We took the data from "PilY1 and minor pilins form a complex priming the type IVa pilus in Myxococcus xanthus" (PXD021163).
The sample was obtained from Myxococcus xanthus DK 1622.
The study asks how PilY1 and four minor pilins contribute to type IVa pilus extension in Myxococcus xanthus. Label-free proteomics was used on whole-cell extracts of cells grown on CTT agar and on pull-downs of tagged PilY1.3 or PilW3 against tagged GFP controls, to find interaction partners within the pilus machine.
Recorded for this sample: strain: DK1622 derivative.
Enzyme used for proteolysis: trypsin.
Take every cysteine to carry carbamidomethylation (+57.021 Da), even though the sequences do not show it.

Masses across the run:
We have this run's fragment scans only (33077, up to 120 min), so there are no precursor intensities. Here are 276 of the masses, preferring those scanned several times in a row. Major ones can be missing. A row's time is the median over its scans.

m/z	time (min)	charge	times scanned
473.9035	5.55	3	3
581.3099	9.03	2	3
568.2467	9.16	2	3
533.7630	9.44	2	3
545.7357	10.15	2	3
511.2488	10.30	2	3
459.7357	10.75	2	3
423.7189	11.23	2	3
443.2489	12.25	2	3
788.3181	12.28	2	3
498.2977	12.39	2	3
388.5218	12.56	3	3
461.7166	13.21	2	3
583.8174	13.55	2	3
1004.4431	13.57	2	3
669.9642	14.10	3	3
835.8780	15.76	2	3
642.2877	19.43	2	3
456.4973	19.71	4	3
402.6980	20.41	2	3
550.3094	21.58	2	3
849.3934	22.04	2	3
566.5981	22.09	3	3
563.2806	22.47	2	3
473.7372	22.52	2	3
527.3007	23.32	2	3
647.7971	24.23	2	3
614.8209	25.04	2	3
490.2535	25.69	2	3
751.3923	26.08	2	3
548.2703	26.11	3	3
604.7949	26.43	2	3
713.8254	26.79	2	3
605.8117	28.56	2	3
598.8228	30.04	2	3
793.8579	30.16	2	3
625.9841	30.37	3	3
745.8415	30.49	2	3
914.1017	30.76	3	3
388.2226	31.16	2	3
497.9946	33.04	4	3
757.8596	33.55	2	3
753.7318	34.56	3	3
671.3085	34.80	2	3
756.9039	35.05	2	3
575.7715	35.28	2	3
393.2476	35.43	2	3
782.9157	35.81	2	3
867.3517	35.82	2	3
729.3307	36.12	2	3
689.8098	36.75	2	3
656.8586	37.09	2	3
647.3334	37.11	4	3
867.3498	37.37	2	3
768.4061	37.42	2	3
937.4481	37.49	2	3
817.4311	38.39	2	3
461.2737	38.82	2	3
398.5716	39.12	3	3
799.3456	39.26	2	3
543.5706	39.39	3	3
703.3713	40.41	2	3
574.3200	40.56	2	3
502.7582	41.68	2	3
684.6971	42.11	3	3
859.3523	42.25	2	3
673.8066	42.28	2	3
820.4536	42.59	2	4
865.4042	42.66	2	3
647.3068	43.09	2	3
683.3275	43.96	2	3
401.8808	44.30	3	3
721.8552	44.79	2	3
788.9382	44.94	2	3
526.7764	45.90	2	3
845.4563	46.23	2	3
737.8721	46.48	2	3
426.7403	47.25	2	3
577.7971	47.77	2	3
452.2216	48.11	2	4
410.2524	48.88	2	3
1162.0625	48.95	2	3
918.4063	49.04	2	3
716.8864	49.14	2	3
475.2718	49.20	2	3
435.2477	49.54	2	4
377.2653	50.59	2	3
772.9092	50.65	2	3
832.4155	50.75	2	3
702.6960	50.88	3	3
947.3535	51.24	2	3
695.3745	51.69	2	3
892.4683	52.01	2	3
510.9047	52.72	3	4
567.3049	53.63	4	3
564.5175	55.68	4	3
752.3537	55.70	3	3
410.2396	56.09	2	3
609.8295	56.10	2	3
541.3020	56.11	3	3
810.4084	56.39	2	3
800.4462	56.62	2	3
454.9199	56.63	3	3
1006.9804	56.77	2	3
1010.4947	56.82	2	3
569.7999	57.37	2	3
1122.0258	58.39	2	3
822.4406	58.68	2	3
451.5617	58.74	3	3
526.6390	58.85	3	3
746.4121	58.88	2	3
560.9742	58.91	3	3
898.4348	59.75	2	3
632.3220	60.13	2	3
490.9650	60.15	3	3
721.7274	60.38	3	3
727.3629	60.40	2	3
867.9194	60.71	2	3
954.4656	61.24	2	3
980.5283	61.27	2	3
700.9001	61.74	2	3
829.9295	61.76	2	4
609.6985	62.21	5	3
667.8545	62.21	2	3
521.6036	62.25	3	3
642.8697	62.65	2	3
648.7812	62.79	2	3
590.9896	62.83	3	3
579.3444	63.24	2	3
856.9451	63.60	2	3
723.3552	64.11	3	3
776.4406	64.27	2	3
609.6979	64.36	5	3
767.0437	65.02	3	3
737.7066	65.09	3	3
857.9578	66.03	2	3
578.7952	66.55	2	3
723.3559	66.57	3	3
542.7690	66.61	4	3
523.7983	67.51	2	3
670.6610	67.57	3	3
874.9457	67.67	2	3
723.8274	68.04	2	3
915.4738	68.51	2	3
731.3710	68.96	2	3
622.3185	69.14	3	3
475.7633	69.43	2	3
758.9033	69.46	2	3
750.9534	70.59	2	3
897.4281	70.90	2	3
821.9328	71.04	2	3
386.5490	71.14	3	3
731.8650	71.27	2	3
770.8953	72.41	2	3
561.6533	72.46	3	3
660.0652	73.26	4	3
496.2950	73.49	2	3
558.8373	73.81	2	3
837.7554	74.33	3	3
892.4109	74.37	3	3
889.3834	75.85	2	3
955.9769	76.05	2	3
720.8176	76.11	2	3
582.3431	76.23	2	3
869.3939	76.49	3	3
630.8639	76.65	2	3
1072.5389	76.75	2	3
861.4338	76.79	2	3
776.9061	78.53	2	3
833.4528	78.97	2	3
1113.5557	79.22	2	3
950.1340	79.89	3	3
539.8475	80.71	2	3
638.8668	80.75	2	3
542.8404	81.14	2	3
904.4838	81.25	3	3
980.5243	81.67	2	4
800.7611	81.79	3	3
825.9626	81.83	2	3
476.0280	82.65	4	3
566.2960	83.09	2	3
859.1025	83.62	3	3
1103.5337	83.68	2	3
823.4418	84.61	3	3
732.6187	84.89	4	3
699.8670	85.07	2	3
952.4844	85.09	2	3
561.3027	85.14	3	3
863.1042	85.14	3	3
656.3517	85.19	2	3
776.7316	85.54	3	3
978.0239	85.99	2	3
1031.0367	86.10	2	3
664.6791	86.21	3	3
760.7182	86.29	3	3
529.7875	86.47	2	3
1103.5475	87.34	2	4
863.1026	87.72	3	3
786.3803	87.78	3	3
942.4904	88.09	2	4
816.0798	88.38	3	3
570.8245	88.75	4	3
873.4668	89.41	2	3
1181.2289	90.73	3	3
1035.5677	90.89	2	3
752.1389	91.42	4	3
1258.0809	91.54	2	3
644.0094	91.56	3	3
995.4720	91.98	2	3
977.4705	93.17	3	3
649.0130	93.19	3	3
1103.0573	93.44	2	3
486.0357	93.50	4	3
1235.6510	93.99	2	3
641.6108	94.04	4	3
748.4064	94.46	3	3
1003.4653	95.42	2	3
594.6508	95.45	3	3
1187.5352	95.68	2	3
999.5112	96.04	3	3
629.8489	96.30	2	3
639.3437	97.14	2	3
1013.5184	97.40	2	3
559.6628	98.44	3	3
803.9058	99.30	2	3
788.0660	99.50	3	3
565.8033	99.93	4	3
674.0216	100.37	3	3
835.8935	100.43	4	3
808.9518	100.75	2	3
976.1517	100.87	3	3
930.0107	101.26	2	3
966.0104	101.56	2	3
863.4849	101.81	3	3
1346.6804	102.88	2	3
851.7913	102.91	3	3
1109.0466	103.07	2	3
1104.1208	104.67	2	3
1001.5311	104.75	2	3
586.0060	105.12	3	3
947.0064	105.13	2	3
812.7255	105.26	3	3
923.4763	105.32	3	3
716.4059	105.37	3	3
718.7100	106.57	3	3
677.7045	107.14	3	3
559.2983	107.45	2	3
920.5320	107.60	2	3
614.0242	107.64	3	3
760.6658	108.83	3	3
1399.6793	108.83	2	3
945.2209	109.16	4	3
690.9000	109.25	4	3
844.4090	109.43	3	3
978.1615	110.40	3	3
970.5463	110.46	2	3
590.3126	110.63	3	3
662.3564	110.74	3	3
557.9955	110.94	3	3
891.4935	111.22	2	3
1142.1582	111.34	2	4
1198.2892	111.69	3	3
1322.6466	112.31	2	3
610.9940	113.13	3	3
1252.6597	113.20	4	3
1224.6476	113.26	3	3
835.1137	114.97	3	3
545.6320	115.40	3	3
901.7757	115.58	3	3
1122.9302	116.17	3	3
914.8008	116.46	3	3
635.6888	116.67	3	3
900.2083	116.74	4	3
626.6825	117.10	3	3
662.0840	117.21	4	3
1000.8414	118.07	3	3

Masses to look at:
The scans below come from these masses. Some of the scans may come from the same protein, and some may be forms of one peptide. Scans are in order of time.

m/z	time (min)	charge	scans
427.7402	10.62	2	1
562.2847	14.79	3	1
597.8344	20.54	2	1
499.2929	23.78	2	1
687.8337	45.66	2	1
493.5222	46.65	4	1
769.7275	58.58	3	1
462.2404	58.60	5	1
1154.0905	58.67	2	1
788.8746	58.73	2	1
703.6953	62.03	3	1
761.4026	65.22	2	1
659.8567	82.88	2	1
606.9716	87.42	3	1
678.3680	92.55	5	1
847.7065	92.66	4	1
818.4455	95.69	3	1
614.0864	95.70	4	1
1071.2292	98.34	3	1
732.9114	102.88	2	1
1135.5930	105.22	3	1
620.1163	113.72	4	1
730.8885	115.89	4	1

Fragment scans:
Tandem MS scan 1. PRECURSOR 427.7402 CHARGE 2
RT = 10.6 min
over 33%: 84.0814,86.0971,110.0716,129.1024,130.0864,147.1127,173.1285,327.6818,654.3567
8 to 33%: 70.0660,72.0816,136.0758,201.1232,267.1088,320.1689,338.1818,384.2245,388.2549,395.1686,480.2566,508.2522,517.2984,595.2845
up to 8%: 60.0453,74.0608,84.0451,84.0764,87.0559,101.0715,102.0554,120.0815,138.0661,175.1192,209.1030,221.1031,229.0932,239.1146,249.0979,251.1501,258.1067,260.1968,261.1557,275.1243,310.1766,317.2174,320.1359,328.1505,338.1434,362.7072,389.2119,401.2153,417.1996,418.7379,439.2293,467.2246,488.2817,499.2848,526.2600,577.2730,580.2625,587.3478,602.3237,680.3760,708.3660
ID: SLHEAGLK
How sure: very strong, 99%
Fragment assignments: {"147.11": "y1 +K", "260.20": "y2 +L", "317.22": "y3 +G", "388.25": "y4 +A", "517.30": "y5 +E", "654.36": "y6 +H", "327.68": "y6^2", "384.22": "y7^2 +L", "201.12": "b2 +SL", "338.18": "b3 +H", "467.22": "b4 +E", "595.28": "b6 +AG", "708.37": "b7 +L", "129.10": "y1-18", "130.09": "y1-17", "499.28": "y5-18", "320.17": "b3-18", "577.27": "b6-18", "60.05": "a1", "173.13": "a2", "439.23": "a4", "680.38": "a7", "418.74": "precursor-18^2", "239.11": "int HE-28", "249.10": "int HE-18", "251.15": "int LH", "258.11": "int EAG", "267.11": "int HE", "320.14": "int HEA-18", "338.14": "int HEA", "395.17": "int HEAG", "84.05": "immonium E-18", "84.08": "immonium K-17", "86.10": "immonium L/I", "102.06": "immonium E", "110.07": "immonium H"}

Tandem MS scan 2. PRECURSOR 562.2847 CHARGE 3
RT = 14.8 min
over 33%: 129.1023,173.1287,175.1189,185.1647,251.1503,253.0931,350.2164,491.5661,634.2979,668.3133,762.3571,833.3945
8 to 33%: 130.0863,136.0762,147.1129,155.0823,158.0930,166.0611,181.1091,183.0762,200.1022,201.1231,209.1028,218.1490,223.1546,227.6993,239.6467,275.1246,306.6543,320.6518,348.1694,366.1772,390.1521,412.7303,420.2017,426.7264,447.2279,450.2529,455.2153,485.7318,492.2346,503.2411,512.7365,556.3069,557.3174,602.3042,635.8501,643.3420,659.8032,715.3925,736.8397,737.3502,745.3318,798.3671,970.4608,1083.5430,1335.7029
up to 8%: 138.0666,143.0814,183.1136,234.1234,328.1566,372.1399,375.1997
ID: VLHHDLHAQAGMAER
How sure: very strong, 99%
Fragment assignments: {"175.12": "y1 +R", "375.20": "y3 +AE", "634.30": "y6 +AGM", "762.36": "y7 +Q", "833.39": "y8 +A", "970.46": "y9 +H", "485.73": "y9^2", "1083.54": "y10 +L", "668.31": "y12^2 +HD", "736.84": "y13^2 +H", "491.57": "y13^3", "350.22": "b3 +VLH", "602.30": "b5 +HD", "715.39": "b6 +L", "426.73": "b7^2 +H", "158.09": "y1-17", "745.33": "y7-17", "659.80": "y12-17^2", "185.16": "a2", "181.11": "int HA-28", "200.10": "int AQ", "209.10": "int HA", "223.15": "int LH-28", "251.15": "int LH", "253.09": "int HD", "275.12": "int HH", "366.18": "int HDL", "390.15": "int HHD"}

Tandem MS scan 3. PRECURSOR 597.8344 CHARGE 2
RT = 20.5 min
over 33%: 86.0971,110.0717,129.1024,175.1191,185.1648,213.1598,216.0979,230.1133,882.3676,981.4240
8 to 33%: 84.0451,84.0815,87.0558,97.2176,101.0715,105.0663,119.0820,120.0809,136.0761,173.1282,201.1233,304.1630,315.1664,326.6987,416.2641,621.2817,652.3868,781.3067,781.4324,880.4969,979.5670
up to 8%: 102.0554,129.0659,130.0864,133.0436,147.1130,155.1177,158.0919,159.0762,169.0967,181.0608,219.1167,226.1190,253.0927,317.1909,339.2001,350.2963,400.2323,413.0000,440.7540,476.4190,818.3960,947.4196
ID: SQVVEHVVAAR
How sure: very strong, 99%
Fragment assignments: {"175.12": "y1 +R", "317.19": "y3 +AA", "416.26": "y4 +V", "652.39": "y6 +HV", "326.70": "y6^2", "781.43": "y7 +E", "880.50": "y8 +V", "440.75": "y8^2", "979.57": "y9 +V", "216.10": "b2 +SQ", "315.17": "b3 +V", "158.09": "y1-17", "84.05": "immonium E-18", "101.07": "immonium Q", "102.06": "immonium E", "110.07": "immonium H"}

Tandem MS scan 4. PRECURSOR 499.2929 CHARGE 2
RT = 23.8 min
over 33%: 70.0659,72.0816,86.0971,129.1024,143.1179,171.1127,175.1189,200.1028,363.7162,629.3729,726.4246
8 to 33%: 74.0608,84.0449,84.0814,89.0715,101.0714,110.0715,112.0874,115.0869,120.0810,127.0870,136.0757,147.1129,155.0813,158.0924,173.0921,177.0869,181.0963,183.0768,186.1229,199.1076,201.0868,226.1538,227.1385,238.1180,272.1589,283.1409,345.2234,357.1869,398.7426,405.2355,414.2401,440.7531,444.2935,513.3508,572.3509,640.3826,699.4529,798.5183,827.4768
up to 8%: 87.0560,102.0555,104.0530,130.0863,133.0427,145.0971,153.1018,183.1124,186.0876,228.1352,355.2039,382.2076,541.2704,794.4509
ID: VATPGQVAVR
How sure: very strong, 99%
Fragment assignments: {"175.12": "y1 +R", "345.22": "y3 +AV", "444.29": "y4 +V", "572.35": "y5 +Q", "629.37": "y6 +G", "726.42": "y7 +P", "363.72": "y7^2", "827.48": "y8 +T", "414.24": "y8^2", "171.11": "b2 +VA", "272.16": "b3 +T", "158.09": "y1-17", "355.20": "y7-17^2", "405.24": "y8-18^2", "440.75": "y9-18^2", "153.10": "b2-18", "143.12": "a2", "127.09": "int PG-28", "145.10": "int AT-28", "155.08": "int PG", "173.09": "int AT", "181.10": "int TP-18", "186.09": "int GQ", "199.11": "int TP", "228.14": "int QV", "283.14": "int PGQ", "382.21": "int PGQV", "70.07": "immonium P", "72.08": "immonium V", "74.06": "immonium T", "84.04": "immonium Q-17", "101.07": "immonium Q", "112.09": "immonium R-17"}

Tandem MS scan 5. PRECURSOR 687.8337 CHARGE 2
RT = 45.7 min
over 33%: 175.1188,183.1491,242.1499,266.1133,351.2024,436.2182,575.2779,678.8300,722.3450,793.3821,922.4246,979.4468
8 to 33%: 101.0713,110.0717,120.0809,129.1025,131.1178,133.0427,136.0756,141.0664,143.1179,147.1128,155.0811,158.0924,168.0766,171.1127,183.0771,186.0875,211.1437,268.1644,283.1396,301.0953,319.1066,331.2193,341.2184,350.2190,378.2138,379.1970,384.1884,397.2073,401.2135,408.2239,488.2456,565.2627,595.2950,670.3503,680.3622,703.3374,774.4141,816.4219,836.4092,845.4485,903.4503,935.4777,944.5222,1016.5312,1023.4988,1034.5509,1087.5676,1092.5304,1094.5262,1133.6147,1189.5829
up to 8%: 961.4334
ID: QGPLGEAFSSPER
How sure: very strong, 99%
Fragment assignments: {"175.12": "y1 +R", "401.21": "y3 +PE", "488.25": "y4 +S", "575.28": "y5 +S", "722.35": "y6 +F", "793.38": "y7 +A", "922.42": "y8 +E", "979.45": "y9 +G", "1092.53": "y10 +L", "1189.58": "y11 +P", "595.30": "y11^2", "186.09": "b2 +QG", "283.14": "b3 +P", "384.19": "y3-17", "961.43": "y9-18", "168.08": "b2-18", "266.11": "b3-17", "378.21": "b4-18", "379.20": "b4-17", "436.22": "b5-17", "565.26": "b6-17", "101.07": "a1", "158.09": "a2", "678.83": "precursor-18^2", "143.12": "int LG-28", "155.08": "int GP", "171.11": "int LG", "183.15": "int PL-28", "211.14": "int PL", "268.16": "int GPL", "397.21": "int PLGE", "120.08": "immonium F"}
Likely interfering peptide: GTGAALSLGQVEDR (2+), giving y6 703.34, y7 816.42, y8 903.45, y9 1016.53, y10 1087.57

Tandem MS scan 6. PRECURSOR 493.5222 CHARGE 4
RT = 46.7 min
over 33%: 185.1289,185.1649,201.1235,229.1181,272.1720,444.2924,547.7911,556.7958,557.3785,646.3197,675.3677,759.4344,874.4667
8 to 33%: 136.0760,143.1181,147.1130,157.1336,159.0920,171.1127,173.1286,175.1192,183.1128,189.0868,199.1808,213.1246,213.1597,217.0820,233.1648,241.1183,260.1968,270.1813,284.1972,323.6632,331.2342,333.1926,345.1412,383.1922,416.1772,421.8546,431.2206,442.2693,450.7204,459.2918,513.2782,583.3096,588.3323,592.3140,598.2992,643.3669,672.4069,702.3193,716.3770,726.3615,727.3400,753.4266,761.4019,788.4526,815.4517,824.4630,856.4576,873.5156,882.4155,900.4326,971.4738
ID: IVGVHHPGLDSALSEQALK
How sure: very strong, 99%
Fragment assignments: {"147.11": "y1 +K", "260.20": "y2 +L", "331.23": "y3 +A", "459.29": "y4 +Q", "588.33": "y5 +E", "675.37": "y6 +S", "788.45": "y7 +L", "213.16": "b2 +IV", "270.18": "b3 +G", "643.37": "b6 +VHH", "513.28": "b10^2", "556.80": "b11^2 +S", "592.31": "b12^2 +A", "442.27": "y4-17", "547.79": "b11-18^2", "583.31": "b12-18^2", "185.16": "a2", "345.14": "int SEQ", "383.19": "int PGLD", "416.18": "int SEQA"}

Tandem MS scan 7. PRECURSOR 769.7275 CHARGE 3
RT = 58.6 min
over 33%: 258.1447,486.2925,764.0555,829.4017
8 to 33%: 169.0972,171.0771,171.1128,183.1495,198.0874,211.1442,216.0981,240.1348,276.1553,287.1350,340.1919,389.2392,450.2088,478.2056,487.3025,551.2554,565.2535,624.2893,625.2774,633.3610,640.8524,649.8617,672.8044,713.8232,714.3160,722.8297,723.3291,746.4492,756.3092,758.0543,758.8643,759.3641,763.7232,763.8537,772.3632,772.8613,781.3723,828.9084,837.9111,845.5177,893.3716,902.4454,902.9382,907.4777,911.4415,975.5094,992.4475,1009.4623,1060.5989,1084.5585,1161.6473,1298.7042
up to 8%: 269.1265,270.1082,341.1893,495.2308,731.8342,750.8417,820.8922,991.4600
ID: QSAAHFMHVHTNTVLFPLEK
How sure: very strong, 99%
Fragment assignments: {"276.16": "y2 +EK", "389.24": "y3 +L", "486.29": "y4 +P", "633.36": "y5 +F", "746.45": "y6 +L", "845.52": "y7 +V", "1060.60": "y9 +NT", "1161.65": "y10 +T", "1298.70": "y11 +H", "649.86": "y11^2", "975.51": "y16^2", "216.10": "b2 +QS", "287.14": "b3 +A", "495.23": "b5 +AH", "1009.46": "b9", "624.29": "b11^2 +HT", "731.83": "b13^2 +NT", "781.37": "b14^2 +V", "837.91": "b15^2 +L", "911.44": "b16^2 +F", "258.14": "y2-18", "640.85": "y11-18^2", "198.09": "b2-18", "269.13": "b3-18", "270.11": "b3-17", "478.21": "b5-17", "625.28": "b6-17", "756.31": "b7-17", "893.37": "b8-17", "991.46": "b9-18", "992.45": "b9-17", "565.25": "b10-17^2", "672.80": "b12-17^2", "722.83": "b13-18^2", "723.33": "b13-17^2", "772.36": "b14-18^2", "772.86": "b14-17^2", "828.91": "b15-18^2", "829.40": "b15-17^2", "902.45": "b16-18^2", "902.94": "b16-17^2", "763.72": "precursor-18^3", "764.06": "precursor-17^3", "183.15": "int PL-28", "211.14": "int PL"}

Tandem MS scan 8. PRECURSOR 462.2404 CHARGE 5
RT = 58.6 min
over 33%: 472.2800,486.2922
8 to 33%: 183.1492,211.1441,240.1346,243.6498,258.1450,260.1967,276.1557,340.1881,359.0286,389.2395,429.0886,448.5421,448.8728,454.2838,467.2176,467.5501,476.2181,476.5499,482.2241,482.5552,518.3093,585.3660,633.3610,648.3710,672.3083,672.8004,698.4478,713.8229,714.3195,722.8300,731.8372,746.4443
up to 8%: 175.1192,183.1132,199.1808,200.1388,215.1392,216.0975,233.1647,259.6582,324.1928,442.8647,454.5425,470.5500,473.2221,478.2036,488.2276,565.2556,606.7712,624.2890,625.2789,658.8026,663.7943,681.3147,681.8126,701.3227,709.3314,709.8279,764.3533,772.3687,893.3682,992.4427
The same neutral mass as scan 7, at another charge and at about the same time. Shared peaks include scan 7's b2, b11^2, b13^2, y2, y3, y4, y5 and y6.
ID: QSAAHFMHVHTNTVLFPLEK
How sure: strong, 90%
Fragment assignments: {"276.16": "y2 +EK", "389.24": "y3 +L", "486.29": "y4 +P", "243.65": "y4^2", "633.36": "y5 +F", "746.44": "y6 +L", "216.10": "b2 +QS", "624.29": "b11^2", "681.31": "b12^2 +N", "454.54": "b12^3", "731.84": "b13^2 +T", "488.23": "b13^3", "258.15": "y2-18", "478.20": "b5-17", "625.28": "b6-17", "893.37": "b8-17", "992.44": "b9-17", "565.26": "b10-17^2", "672.31": "b12-18^2", "672.80": "b12-17^2", "722.83": "b13-18^2", "772.37": "b14-18^2", "183.15": "int PL-28", "211.14": "int PL", "340.19": "int PLE", "681.81": "b12^2 13C"}

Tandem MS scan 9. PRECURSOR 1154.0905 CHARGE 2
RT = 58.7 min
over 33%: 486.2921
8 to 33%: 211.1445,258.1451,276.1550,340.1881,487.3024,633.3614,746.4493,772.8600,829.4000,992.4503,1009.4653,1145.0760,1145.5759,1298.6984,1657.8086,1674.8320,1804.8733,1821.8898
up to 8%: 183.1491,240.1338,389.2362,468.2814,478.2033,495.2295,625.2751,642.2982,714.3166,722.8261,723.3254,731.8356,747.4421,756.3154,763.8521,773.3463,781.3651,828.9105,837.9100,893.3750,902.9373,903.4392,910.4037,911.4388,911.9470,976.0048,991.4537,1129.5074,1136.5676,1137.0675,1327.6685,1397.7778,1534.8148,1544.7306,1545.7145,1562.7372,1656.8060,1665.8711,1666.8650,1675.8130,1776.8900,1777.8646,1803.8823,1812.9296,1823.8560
The same neutral mass as scan 8, at another charge and at about the same time. Recurring here: scan 8's b13^2, y2, y3, y4, y5 and y6.
ID: QSAAHFMHVHTNTVLFPLEK
How sure: very strong, 99%
Fragment assignments: {"276.16": "y2 +EK", "389.24": "y3 +L", "486.29": "y4 +P", "633.36": "y5 +F", "746.45": "y6 +L", "1298.70": "y11", "1397.78": "y12 +V", "1534.81": "y13 +H", "1665.87": "y14 +M", "1812.93": "y15 +F", "495.23": "b5", "642.30": "b6 +F", "773.35": "b7 +M", "910.40": "b8 +H", "1009.47": "b9 +V", "731.84": "b13^2", "781.37": "b14^2 +V", "1674.83": "b15 +L", "837.91": "b15^2", "1821.89": "b16 +F", "911.44": "b16^2", "258.15": "y2-18", "468.28": "y4-18", "478.20": "b5-17", "625.28": "b6-17", "756.32": "b7-17", "893.38": "b8-17", "991.45": "b9-18", "992.45": "b9-17", "1129.51": "b10-17", "722.83": "b13-18^2", "723.33": "b13-17^2", "1544.73": "b14-17", "772.86": "b14-17^2", "1656.81": "b15-18", "1657.81": "b15-17", "828.91": "b15-18^2", "829.40": "b15-17^2", "1803.88": "b16-18", "1804.87": "b16-17", "902.94": "b16-17^2", "1145.08": "precursor-18^2", "1145.58": "precursor-17^2", "183.15": "int PL-28", "211.14": "int PL", "340.19": "int PLE", "911.95": "b16^2 13C", "1666.87": "y14 13C"}

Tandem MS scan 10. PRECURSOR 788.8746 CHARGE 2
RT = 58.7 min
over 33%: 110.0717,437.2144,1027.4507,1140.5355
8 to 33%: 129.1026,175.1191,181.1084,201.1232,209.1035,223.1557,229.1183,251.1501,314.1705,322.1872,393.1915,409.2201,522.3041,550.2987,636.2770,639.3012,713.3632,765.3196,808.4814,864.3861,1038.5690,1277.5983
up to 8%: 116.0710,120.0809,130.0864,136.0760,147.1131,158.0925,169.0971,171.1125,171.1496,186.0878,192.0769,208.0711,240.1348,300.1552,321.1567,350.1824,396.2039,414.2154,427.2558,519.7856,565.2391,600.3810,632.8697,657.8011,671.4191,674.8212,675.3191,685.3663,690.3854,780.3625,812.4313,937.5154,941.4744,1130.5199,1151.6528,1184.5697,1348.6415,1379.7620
ID: DIAHLYVEAGDMSR
How sure: strong, 90%
Fragment assignments: {"175.12": "y1 +R", "393.19": "y3 +MS", "565.24": "y5 +GD", "636.28": "y6 +A", "765.32": "y7 +E", "864.39": "y8 +V", "1027.45": "y9 +Y", "1140.54": "y10 +L", "1277.60": "y11 +H", "639.30": "y11^2", "1348.64": "y12 +A", "674.82": "y12^2", "229.12": "b2 +DI", "300.16": "b3 +A", "437.21": "b4 +H", "550.30": "b5 +L", "713.36": "b6 +Y", "812.43": "b7 +V", "941.47": "b8 +E", "1184.57": "b11 +AGD", "158.09": "y1-17", "201.12": "a2", "409.22": "a4", "522.30": "a5", "685.37": "a6", "780.36": "precursor-17^2", "181.11": "int AH-28", "209.10": "int AH", "223.16": "int HL-28", "251.15": "int HL", "322.19": "int IAH", "414.22": "int HLY", "110.07": "immonium H", "136.08": "immonium Y", "675.32": "y12^2 13C"}
Likely interfering peptide: VVDLLTEHAQVVVR (2+), giving b3 314.17, b4 427.26, y5 600.38, y6 671.42, y7 808.48, y8 937.52, y9 1038.57, y10 1151.65, y12 1379.76

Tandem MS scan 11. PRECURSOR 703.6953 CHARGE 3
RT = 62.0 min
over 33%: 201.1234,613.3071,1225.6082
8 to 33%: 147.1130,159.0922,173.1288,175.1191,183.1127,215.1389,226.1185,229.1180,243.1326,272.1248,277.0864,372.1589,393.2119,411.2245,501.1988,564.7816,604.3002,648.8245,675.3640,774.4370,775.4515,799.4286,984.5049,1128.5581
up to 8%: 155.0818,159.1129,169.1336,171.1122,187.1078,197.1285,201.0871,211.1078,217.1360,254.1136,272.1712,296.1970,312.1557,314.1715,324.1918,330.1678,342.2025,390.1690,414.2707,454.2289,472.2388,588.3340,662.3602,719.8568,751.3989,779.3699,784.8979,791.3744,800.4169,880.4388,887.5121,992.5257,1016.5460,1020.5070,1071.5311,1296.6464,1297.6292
ID: EVLSLEAAAPGSGGAHTWTVR
How sure: very strong, 99%
Fragment assignments: {"175.12": "y1 +R", "662.36": "y5", "799.43": "y6 +H", "984.50": "y9 +GGA", "1071.53": "y10 +S", "1128.56": "y11 +G", "564.78": "y11^2", "1225.61": "y12 +P", "613.31": "y12^2", "1296.65": "y13 +A", "648.82": "y13^2", "719.86": "y15^2 +AA", "229.12": "b2 +EV", "342.20": "b3 +L", "604.30": "y12-18^2", "211.11": "b2-18", "324.19": "b3-18", "411.22": "b4-18", "201.12": "a2", "155.08": "int PG", "201.09": "int EA", "215.14": "int LE-28", "226.12": "int APG", "243.13": "int LE", "254.11": "int EAA-18", "272.12": "int EAA", "312.16": "int SLE-18", "314.17": "int LEA", "330.17": "int SLE", "159.09": "immonium W"}

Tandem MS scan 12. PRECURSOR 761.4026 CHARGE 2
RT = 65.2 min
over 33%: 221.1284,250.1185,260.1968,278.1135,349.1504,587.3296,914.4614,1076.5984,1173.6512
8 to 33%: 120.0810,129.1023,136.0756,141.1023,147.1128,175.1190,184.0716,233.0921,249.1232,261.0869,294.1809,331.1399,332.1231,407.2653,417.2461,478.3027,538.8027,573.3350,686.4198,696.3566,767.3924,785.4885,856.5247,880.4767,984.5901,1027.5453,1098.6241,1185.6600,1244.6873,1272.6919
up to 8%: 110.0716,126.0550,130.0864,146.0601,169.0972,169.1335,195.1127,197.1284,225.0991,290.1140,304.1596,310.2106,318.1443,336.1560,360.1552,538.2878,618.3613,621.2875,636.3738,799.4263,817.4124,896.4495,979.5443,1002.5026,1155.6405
ID: NYAPPVLAGTYDIK
How sure: very strong, 99%
Fragment assignments: {"147.11": "y1 +K", "260.20": "y2 +I", "538.29": "y4 +YD", "696.36": "y6 +GT", "767.39": "y7 +A", "880.48": "y8 +L", "979.54": "y9 +V", "1076.60": "y10 +P", "538.80": "y10^2", "1173.65": "y11 +P", "587.33": "y11^2", "1244.69": "y12 +A", "278.11": "b2 +NY", "349.15": "b3 +A", "129.10": "y1-18", "130.09": "y1-17", "1155.64": "y11-18", "261.09": "b2-17", "331.14": "b3-18", "332.12": "b3-17", "250.12": "a2", "141.10": "int AP-28", "169.10": "int AP", "169.13": "int PV-28", "195.11": "int PP", "197.13": "int PV", "294.18": "int PPV", "310.21": "int PVL", "407.27": "int PPVL", "478.30": "int PPVLA", "136.08": "immonium Y"}

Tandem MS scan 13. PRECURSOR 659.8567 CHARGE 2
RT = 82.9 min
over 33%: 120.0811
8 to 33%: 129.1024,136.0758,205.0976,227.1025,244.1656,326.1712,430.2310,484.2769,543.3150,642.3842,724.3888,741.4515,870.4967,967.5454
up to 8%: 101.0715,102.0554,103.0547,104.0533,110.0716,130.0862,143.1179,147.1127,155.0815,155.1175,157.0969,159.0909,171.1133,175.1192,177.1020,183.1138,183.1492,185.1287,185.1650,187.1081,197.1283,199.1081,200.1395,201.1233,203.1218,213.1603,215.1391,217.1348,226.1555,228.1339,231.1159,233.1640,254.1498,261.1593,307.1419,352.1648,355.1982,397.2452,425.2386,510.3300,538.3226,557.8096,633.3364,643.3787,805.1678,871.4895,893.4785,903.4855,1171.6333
ID: FGFPEVVLGEPK
How sure: very strong, 99%
Fragment assignments: {"147.11": "y1 +K", "244.17": "y2 +P", "430.23": "y4 +GE", "543.32": "y5 +L", "642.38": "y6 +V", "741.45": "y7 +V", "870.50": "y8 +E", "967.55": "y9 +P", "484.28": "y9^2", "557.81": "y10^2 +F", "1171.63": "y11 +G", "205.10": "b2 +FG", "352.16": "b3 +F", "129.10": "y1-18", "130.09": "y1-17", "226.16": "y2-18", "355.20": "y3-18", "177.10": "a2", "143.12": "int LG-28", "171.11": "int LG", "185.17": "int VL-28", "199.11": "int PE-28", "213.16": "int VL", "227.10": "int PE", "326.17": "int PEV", "425.24": "int PEVV", "538.32": "int PEVVL", "102.06": "immonium E", "120.08": "immonium F"}

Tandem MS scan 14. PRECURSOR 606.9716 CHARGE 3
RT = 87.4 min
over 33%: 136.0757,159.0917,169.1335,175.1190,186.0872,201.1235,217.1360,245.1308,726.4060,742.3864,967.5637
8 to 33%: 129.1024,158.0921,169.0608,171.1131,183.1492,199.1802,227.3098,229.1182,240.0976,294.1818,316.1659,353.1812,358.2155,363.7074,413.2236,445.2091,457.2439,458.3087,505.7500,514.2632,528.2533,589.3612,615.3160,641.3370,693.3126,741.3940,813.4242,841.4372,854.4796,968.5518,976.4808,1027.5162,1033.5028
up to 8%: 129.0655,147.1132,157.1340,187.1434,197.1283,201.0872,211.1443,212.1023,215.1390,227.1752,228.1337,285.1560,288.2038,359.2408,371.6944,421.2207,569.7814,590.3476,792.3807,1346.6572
ID: DLPFAELGYATLDTHR
How sure: very strong, 99%
Fragment assignments: {"175.12": "y1 +R", "413.22": "y3 +TH", "528.25": "y4 +D", "641.34": "y5 +L", "742.39": "y6 +T", "371.69": "y6^2", "813.42": "y7 +A", "976.48": "y8 +Y", "1033.50": "y9 +G", "1346.66": "y12 +AEL", "229.12": "b2 +DL", "158.09": "y1-17", "201.12": "a2", "316.17": "int PFA", "445.21": "int PFAE", "615.32": "int PFAELG", "136.08": "immonium Y"}
Likely interfering peptide: LMLINAVYFK (2+), giving y1 147.11, b2 245.13, y2 294.18, b3 358.22, y3 457.24, y6 741.39, y7 854.48, y8 967.56

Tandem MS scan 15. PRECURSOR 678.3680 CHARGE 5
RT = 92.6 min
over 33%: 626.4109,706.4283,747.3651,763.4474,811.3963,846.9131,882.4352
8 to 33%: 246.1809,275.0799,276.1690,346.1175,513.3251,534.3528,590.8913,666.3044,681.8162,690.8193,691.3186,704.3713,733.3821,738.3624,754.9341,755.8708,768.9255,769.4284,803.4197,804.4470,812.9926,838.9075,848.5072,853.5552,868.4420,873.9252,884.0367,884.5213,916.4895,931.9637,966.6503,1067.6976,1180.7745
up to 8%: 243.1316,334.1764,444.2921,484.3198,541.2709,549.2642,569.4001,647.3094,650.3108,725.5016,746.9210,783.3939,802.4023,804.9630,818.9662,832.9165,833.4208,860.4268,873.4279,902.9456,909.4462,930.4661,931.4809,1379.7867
ID: FKGTDTYLTHESLQAAVNCALTLQRPLLVK
How sure: very strong, 99%
Fragment assignments: {"246.18": "y2 +VK", "569.40": "y5 +PLL", "725.50": "y6 +R", "853.56": "y7 +Q", "966.65": "y8 +L", "1067.70": "y9 +T", "534.35": "y9^2", "1180.77": "y10 +L", "590.89": "y10^2", "626.41": "y11^2 +A", "706.43": "y12^2 +C", "763.45": "y13^2 +N", "812.99": "y14^2 +V", "848.51": "y15^2 +A", "884.04": "y16^2 +A", "276.17": "b2 +FK", "549.26": "b5 +GTD", "650.31": "b6 +T", "647.31": "b11^2", "690.82": "b12^2 +S", "747.37": "b13^2 +L", "811.40": "b14^2 +Q", "541.27": "b14^3", "846.91": "b15^2 +A", "882.44": "b16^2 +A", "931.96": "b17^2 +V", "754.93": "y13-17^2", "909.45": "b8-17", "681.82": "b12-18^2", "738.36": "b13-18^2", "802.40": "b14-18^2", "873.43": "b16-18^2", "873.93": "b16-17^2", "275.08": "int NC", "346.12": "int NCA", "691.32": "b12^2 13C"}

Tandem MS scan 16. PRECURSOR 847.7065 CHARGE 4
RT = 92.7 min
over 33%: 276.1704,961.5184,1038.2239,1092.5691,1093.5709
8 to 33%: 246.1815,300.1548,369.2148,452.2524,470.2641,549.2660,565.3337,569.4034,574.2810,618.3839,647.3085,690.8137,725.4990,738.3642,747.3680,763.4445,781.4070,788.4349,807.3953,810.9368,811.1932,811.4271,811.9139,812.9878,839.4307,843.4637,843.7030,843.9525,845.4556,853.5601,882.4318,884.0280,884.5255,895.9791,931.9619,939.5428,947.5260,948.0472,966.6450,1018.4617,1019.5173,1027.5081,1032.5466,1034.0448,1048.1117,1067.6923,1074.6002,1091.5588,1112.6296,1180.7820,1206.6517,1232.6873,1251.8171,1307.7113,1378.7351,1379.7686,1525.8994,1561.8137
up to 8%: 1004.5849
The same neutral mass as scan 15, at another charge and at about the same time. Recurring here: that scan's y6, y7, y8, y9, y10, y13^2, y14^2 and y16^2.
ID: FKGTDTYLTHESLQAAVNCALTLQRPLLVK
How sure: very strong, 99%
Fragment assignments: {"246.18": "y2 +VK", "569.40": "y5 +PLL", "725.50": "y6 +R", "853.56": "y7 +Q", "966.65": "y8 +L", "1067.69": "y9 +T", "1180.78": "y10 +L", "1251.82": "y11 +A", "1525.90": "y13 +NC", "763.44": "y13^2", "812.99": "y14^2 +V", "884.03": "y16^2 +AA", "948.05": "y17^2 +Q", "1004.58": "y18^2 +L", "1048.11": "y19^2 +S", "1112.63": "y20^2 +E", "1038.22": "y28^3", "810.94": "y29^4 +K", "276.17": "b2 +FK", "549.27": "b5 +GTD", "1027.51": "b9", "647.31": "b11^2 +HE", "690.81": "b12^2 +S", "747.37": "b13^2 +L", "882.43": "b16^2 +QAA", "931.96": "b17^2 +V", "939.54": "y17-17^2", "574.28": "b10-17^2", "738.36": "b13-18^2", "843.46": "precursor-17^4", "811.19": "y29^4 13C", "884.53": "y16^2 13C"}

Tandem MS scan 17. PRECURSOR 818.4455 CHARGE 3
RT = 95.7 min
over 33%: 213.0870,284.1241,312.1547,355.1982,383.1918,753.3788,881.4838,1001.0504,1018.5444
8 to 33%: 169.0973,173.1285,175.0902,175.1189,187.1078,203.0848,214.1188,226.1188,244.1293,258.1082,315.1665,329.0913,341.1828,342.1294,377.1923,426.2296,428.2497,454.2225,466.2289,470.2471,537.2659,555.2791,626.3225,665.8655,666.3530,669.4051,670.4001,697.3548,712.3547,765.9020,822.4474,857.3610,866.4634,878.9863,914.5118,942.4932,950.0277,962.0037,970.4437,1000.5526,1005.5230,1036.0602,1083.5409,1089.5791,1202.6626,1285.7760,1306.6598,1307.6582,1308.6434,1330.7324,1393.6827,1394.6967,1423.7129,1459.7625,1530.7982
ID: APDVATAALLAEGALAHPDNPVLAR
How sure: very strong, 99%
Fragment assignments: {"175.12": "y1 +R", "669.41": "y6", "881.48": "y8 +PD", "1018.54": "y9 +H", "1089.58": "y10 +A", "1202.66": "y11 +L", "1330.73": "y13 +GA", "665.87": "y13^2", "1459.76": "y14 +E", "1530.80": "y15 +A", "765.90": "y15^2", "822.45": "y16^2 +L", "878.99": "y17^2 +L", "914.51": "y18^2 +A", "950.03": "y19^2 +A", "1000.55": "y20^2 +T", "1036.06": "y21^2 +A", "169.10": "b2 +AP", "284.12": "b3 +D", "383.19": "b4 +V", "454.22": "b5 +A", "555.28": "b6 +T", "626.32": "b7 +A", "697.35": "b8 +A", "537.27": "b6-18", "355.20": "a4", "213.09": "int PD", "226.12": "int ATA-18", "244.13": "int ATA", "258.11": "int AEG", "312.15": "int PDV", "315.17": "int ATAA", "1001.05": "y20^2 13C"}
Likely interfering peptide: AMTDVGAELGLSPEDVLPWGTHR (3+), giving b2 203.08, y4 470.25, y6 753.38, y7 866.46, y11 1306.66, y12 1393.68

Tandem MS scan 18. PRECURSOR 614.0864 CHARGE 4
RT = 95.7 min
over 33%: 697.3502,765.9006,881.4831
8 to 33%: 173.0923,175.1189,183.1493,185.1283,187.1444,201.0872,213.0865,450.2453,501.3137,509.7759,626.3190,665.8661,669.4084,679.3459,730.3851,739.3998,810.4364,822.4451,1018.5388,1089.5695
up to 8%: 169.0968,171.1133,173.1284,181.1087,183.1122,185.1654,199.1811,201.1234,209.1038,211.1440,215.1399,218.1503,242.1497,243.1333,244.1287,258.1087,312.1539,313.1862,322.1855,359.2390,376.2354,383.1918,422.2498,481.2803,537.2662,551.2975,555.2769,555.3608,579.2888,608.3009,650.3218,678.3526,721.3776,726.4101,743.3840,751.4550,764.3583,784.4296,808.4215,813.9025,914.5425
Same neutral mass as scan 17, in a different charge state and at about the same time. Shared peaks include that scan's y1, y6, y8, y9, y10, y13^2, y15^2 and y16^2.
ID: APDVATAALLAEGALAHPDNPVLAR
How sure: very strong, 99%
Fragment assignments: {"175.12": "y1 +R", "359.24": "y3 +LA", "555.36": "y5 +PV", "669.41": "y6 +N", "784.43": "y7 +D", "881.48": "y8 +P", "1018.54": "y9 +H", "509.78": "y9^2", "1089.57": "y10 +A", "665.87": "y13^2 +GAL", "730.39": "y14^2 +E", "765.90": "y15^2 +A", "822.45": "y16^2 +L", "169.10": "b2 +AP", "383.19": "b4 +DV", "555.28": "b6 +AT", "626.32": "b7 +A", "697.35": "b8 +A", "810.44": "b9 +L", "721.38": "y14-18^2", "537.27": "b6-18", "608.30": "b7-18", "679.35": "b8-18", "171.11": "int VA", "173.09": "int AT", "181.11": "int AH-28", "185.13": "int AL", "201.09": "int AE", "209.10": "int AH", "213.09": "int PD", "242.15": "int GAL", "244.13": "int ATA", "258.11": "int AEG", "312.15": "int PDV", "313.19": "int GALA", "322.19": "int LAH"}

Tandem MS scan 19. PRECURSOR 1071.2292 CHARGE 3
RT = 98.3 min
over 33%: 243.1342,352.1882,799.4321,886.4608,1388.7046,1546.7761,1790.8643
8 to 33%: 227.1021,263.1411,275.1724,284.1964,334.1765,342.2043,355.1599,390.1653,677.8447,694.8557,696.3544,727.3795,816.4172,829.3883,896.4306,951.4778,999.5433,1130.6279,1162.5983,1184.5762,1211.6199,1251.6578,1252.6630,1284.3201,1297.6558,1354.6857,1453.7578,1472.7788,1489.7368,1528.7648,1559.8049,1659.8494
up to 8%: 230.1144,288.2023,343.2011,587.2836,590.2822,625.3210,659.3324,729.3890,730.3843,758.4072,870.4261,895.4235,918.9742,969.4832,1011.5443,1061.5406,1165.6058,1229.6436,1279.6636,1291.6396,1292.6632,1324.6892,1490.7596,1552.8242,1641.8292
ID: LVEPDAASSVSQIGVVLGTPEYLSPEQAVGAK
How sure: very strong, 98%
Fragment assignments: {"275.17": "y3 +GAK", "799.43": "y8", "886.46": "y9 +S", "999.54": "y10 +L", "1162.60": "y11 +Y", "1291.64": "y12 +E", "1388.70": "y13 +P", "694.86": "y13^2", "1489.74": "y14 +T", "1546.78": "y15 +G", "1659.85": "y16 +L", "342.20": "b3 +LVE", "625.32": "b6 +PDA", "696.35": "b7 +A", "870.43": "b9 +SS", "969.48": "b10 +V", "1184.58": "b12 +SQ", "1297.66": "b13 +I", "1354.69": "b14 +G", "1453.76": "b15 +V", "1552.82": "b16 +V", "1528.76": "y15-18", "1641.83": "y16-18", "951.48": "b10-18", "1279.66": "b13-18", "227.10": "int EP", "230.11": "int AAS", "355.16": "int PEQ", "390.17": "int PEY", "590.28": "int PEYLS"}

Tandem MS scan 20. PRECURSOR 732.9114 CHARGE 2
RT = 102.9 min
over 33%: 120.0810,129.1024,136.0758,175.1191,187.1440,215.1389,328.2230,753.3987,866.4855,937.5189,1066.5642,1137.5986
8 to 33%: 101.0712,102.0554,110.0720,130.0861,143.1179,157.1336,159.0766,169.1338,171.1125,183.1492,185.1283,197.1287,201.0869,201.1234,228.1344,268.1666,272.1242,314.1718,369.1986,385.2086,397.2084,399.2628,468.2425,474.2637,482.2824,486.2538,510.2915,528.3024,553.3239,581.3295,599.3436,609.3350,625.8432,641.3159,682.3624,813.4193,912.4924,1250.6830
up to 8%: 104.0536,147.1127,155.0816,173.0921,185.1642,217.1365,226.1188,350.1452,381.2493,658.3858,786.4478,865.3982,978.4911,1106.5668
ID: TLLAEAIAEALGHR
How sure: very strong, 99%
Fragment assignments: {"175.12": "y1 +R", "369.20": "y3 +GH", "482.28": "y4 +L", "553.32": "y5 +A", "682.36": "y6 +E", "753.40": "y7 +A", "866.49": "y8 +I", "937.52": "y9 +A", "1066.56": "y10 +E", "1137.60": "y11 +A", "1250.68": "y12 +L", "625.84": "y12^2", "215.14": "b2 +TL", "328.22": "b3 +L", "399.26": "b4 +A", "528.30": "b5 +E", "599.34": "b6 +A", "197.13": "b2-18", "381.25": "b4-18", "510.29": "b5-18", "581.33": "b6-18", "187.14": "a2", "143.12": "int LG-28", "157.13": "int LA-28", "171.11": "int LG", "173.09": "int AE-28", "185.13": "int LA", "201.09": "int AE", "272.12": "int AEA", "314.17": "int LAE", "385.21": "int LAEA", "102.06": "immonium E", "110.07": "immonium H"}

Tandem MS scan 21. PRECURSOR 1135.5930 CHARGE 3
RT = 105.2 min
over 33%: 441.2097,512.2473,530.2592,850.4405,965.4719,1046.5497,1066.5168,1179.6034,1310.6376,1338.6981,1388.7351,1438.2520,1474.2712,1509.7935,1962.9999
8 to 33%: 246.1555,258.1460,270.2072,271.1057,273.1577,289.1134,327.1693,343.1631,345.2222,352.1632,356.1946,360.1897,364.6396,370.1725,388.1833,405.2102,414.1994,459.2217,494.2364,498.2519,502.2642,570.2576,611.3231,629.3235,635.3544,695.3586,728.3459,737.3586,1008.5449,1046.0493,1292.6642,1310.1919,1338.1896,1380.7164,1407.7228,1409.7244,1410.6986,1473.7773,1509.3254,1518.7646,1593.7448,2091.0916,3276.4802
ID: SSGGVAAVTGGNASVVKPQNLTVMLTDIQGFTER
How sure: strong, 90%
Fragment assignments: {"405.21": "y3 +TER", "737.36": "y6 +QGF", "850.44": "y7 +I", "965.47": "y8 +D", "1066.52": "y9 +T", "1179.60": "y10 +L", "1310.64": "y11 +M", "1409.72": "y12 +V", "1963.00": "y17", "2091.09": "y18 +K", "1046.05": "y18^2", "1338.19": "y25^2", "1388.74": "y26^2 +T", "1438.25": "y27^2 +V", "1473.78": "y28^2 +A", "289.11": "b4", "388.18": "b5 +V", "459.22": "b6 +A", "530.26": "b7 +A", "629.32": "b8 +V", "271.11": "b4-18", "370.17": "b5-18", "441.21": "b6-18", "512.25": "b7-18", "611.32": "b8-18", "360.19": "a5", "502.26": "a7", "258.15": "int VTG", "356.19": "int QNL", "414.20": "int DIQG", "1046.55": "y18^2 13C", "1338.70": "y25^2 13C", "1474.27": "y28^2 13C"}

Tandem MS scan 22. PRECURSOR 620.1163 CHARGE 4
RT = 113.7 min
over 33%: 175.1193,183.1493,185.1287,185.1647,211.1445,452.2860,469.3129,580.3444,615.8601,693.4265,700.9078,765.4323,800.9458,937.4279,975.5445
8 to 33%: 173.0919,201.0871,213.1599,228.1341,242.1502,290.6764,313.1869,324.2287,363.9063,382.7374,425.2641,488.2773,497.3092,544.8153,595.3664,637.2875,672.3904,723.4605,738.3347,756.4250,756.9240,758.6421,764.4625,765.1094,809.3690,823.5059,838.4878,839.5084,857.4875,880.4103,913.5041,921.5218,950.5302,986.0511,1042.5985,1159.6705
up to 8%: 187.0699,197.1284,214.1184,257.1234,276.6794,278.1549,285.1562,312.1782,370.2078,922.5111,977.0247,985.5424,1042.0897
ID: ALPLLQQLAEGLAAIHDKGIIHR
How sure: very strong, 99%
Fragment assignments: {"175.12": "y1 +R", "312.18": "y2 +H", "425.26": "y3 +I", "595.37": "y5 +GI", "723.46": "y6 +K", "838.49": "y7 +D", "975.54": "y8 +H", "488.28": "y8^2", "544.82": "y9^2 +I", "1159.67": "y10 +A", "580.34": "y10^2", "615.86": "y11^2 +A", "672.39": "y12^2 +L", "700.91": "y13^2 +G", "765.43": "y14^2 +E", "800.95": "y15^2 +A", "857.49": "y16^2 +L", "921.52": "y17^2 +Q", "985.54": "y18^2 +Q", "1042.09": "y19^2 +L", "765.11": "y21^3 +PL", "185.13": "b2 +AL", "764.46": "b7", "756.43": "y14-18^2", "756.92": "y14-17^2", "977.02": "y18-17^2", "173.09": "int AE-28", "183.15": "int LP-28", "187.07": "int EG", "201.09": "int AE", "211.14": "int LP", "242.15": "int LQ", "257.12": "int QQ", "313.19": "int QLA", "324.23": "int LPL", "370.21": "int LQQ", "452.29": "int PLLQ", "693.43": "int PLLQQL", "986.05": "y18^2 13C", "1042.60": "y19^2 13C"}
Likely interfering peptide: LVGGVAVINVGAATETEMK (3+), giving b2 213.16, y2 278.15, b6 497.31, y5 637.29, y6 738.33, y7 809.37, b9 823.51, y8 880.41, y9 937.43

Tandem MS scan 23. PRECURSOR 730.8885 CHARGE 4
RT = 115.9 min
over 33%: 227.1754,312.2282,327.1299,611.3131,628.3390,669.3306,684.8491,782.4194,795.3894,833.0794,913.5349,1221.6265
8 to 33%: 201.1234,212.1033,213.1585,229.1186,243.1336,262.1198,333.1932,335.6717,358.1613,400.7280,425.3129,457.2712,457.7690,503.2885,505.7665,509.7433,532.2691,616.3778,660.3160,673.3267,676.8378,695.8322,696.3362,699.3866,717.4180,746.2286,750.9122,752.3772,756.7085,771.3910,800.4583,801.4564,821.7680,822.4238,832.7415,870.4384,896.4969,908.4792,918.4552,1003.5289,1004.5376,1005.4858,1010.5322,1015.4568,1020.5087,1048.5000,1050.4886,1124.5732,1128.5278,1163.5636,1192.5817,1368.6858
ID: VVLLIDEVDKADLEFPNDLLHELDR
How sure: strong, 90%
Fragment assignments: {"532.27": "y4", "669.33": "y5 +H", "782.42": "y6 +L", "1010.53": "y8 +DL", "505.77": "y8^2", "1124.57": "y9 +N", "1221.63": "y10 +P", "611.31": "y10^2", "1368.69": "y11 +F", "684.85": "y11^2", "1020.51": "y17^2", "756.71": "y19^3 +EV", "832.74": "y21^3 +ID", "870.44": "y22^3 +L", "312.23": "b3 +VVL", "425.31": "b4 +L", "327.13": "int PND", "358.16": "int IDE"}

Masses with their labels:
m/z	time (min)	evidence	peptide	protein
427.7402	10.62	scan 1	SLHEAGLK	Non-haem dioxygenase N-terminal domain-containing protein (Q1D5L5)
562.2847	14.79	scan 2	VLHHDLHAQAGMAER	pkn2
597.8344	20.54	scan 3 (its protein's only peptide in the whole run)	SQVVEHVVAAR	Phenolphthiocerol/phthiocerol polyketide synthase subunit E (Q1D592) (rests on one peptide)
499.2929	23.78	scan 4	VATPGQVAVR	Alpha-2-macroglobulin domain-containing protein (Q1DE47)
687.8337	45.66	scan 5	QGPLGEAFSSPER	ATPase, AAA family (Q1CVV9)
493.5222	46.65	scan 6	IVGVHHPGLDSALSEQALK	ATPase, AAA family (Q1CVV9)
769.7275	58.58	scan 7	QSAAHFMHVHTNTVLFPLEK	Non-haem dioxygenase N-terminal domain-containing protein (Q1D5L5)
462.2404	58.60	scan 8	QSAAHFMHVHTNTVLFPLEK	Non-haem dioxygenase N-terminal domain-containing protein (Q1D5L5)
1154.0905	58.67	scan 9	QSAAHFMHVHTNTVLFPLEK	Non-haem dioxygenase N-terminal domain-containing protein (Q1D5L5)
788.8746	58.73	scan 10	DIAHLYVEAGDMSR	Acetyltransferase, GNAT family (Q1D435)
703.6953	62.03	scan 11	EVLSLEAAAPGSGGAHTWTVR	Alpha-2-macroglobulin domain-containing protein (Q1DE47)
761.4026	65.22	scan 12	NYAPPVLAGTYDIK	Non-haem dioxygenase N-terminal domain-containing protein (Q1D5L5)
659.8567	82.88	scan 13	FGFPEVVLGEPK	Circadian phase modifier CpmA-like protein (Q1CXR6)
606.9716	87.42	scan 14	DLPFAELGYATLDTHR	Circadian phase modifier CpmA-like protein (Q1CXR6)
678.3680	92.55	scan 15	FKGTDTYLTHESLQAAVNCALTLQRPLLVK	ATPase, AAA family (Q1CVV9)
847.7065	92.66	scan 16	FKGTDTYLTHESLQAAVNCALTLQRPLLVK	ATPase, AAA family (Q1CVV9)
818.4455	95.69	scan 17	APDVATAALLAEGALAHPDNPVLAR	Alpha-2-macroglobulin domain-containing protein (Q1DE47)
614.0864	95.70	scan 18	APDVATAALLAEGALAHPDNPVLAR	Alpha-2-macroglobulin domain-containing protein (Q1DE47)
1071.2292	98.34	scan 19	LVEPDAASSVSQIGVVLGTPEYLSPEQAVGAK	pkn2
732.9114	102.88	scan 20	TLLAEAIAEALGHR	ATPase, AAA family (Q1CVV9)
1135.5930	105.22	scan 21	SSGGVAAVTGGNASVVKPQNLTVMLTDIQGFTER	pkn2
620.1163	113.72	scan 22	ALPLLQQLAEGLAAIHDKGIIHR	pkn2
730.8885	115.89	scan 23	VVLLIDEVDKADLEFPNDLLHELDR	ATPase, AAA family (Q1CVV9)

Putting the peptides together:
- Scans 1, 7, 8, 9 and 12: 3 peptides of Non-haem dioxygenase N-terminal domain-containing protein (MXAN_3878, Q1D5L5). These scans cover residues 186-193, 333-352 and 361-374 of its 405 residues.
- Scans 2, 19, 21 and 22: 4 peptides of Serine/threonine-protein kinase pkn2 (pkn2, P54736). These scans cover residues 43-57, 112-134, 162-193 and 375-408 of its 830 residues.
- Scans 4, 11, 17 and 18: 3 peptides of Alpha-2-macroglobulin domain-containing protein (MXAN_0813, Q1DE47). These scans cover residues 257-266, 414-438 and 651-671 of its 819 residues.
- Scans 5, 6, 15, 16, 20 and 23: 5 peptides of ATPase, AAA family (MXAN_7356, Q1CVV9). These scans cover residues 16-45, 53-66, 110-147 and 201-219 of its 288 residues.
- Scans 13 and 14: 2 peptides of Circadian phase modifier CpmA-like protein (MXAN_6690, Q1CXR6). These scans cover residues 29-44 and 48-59 of its 250 residues.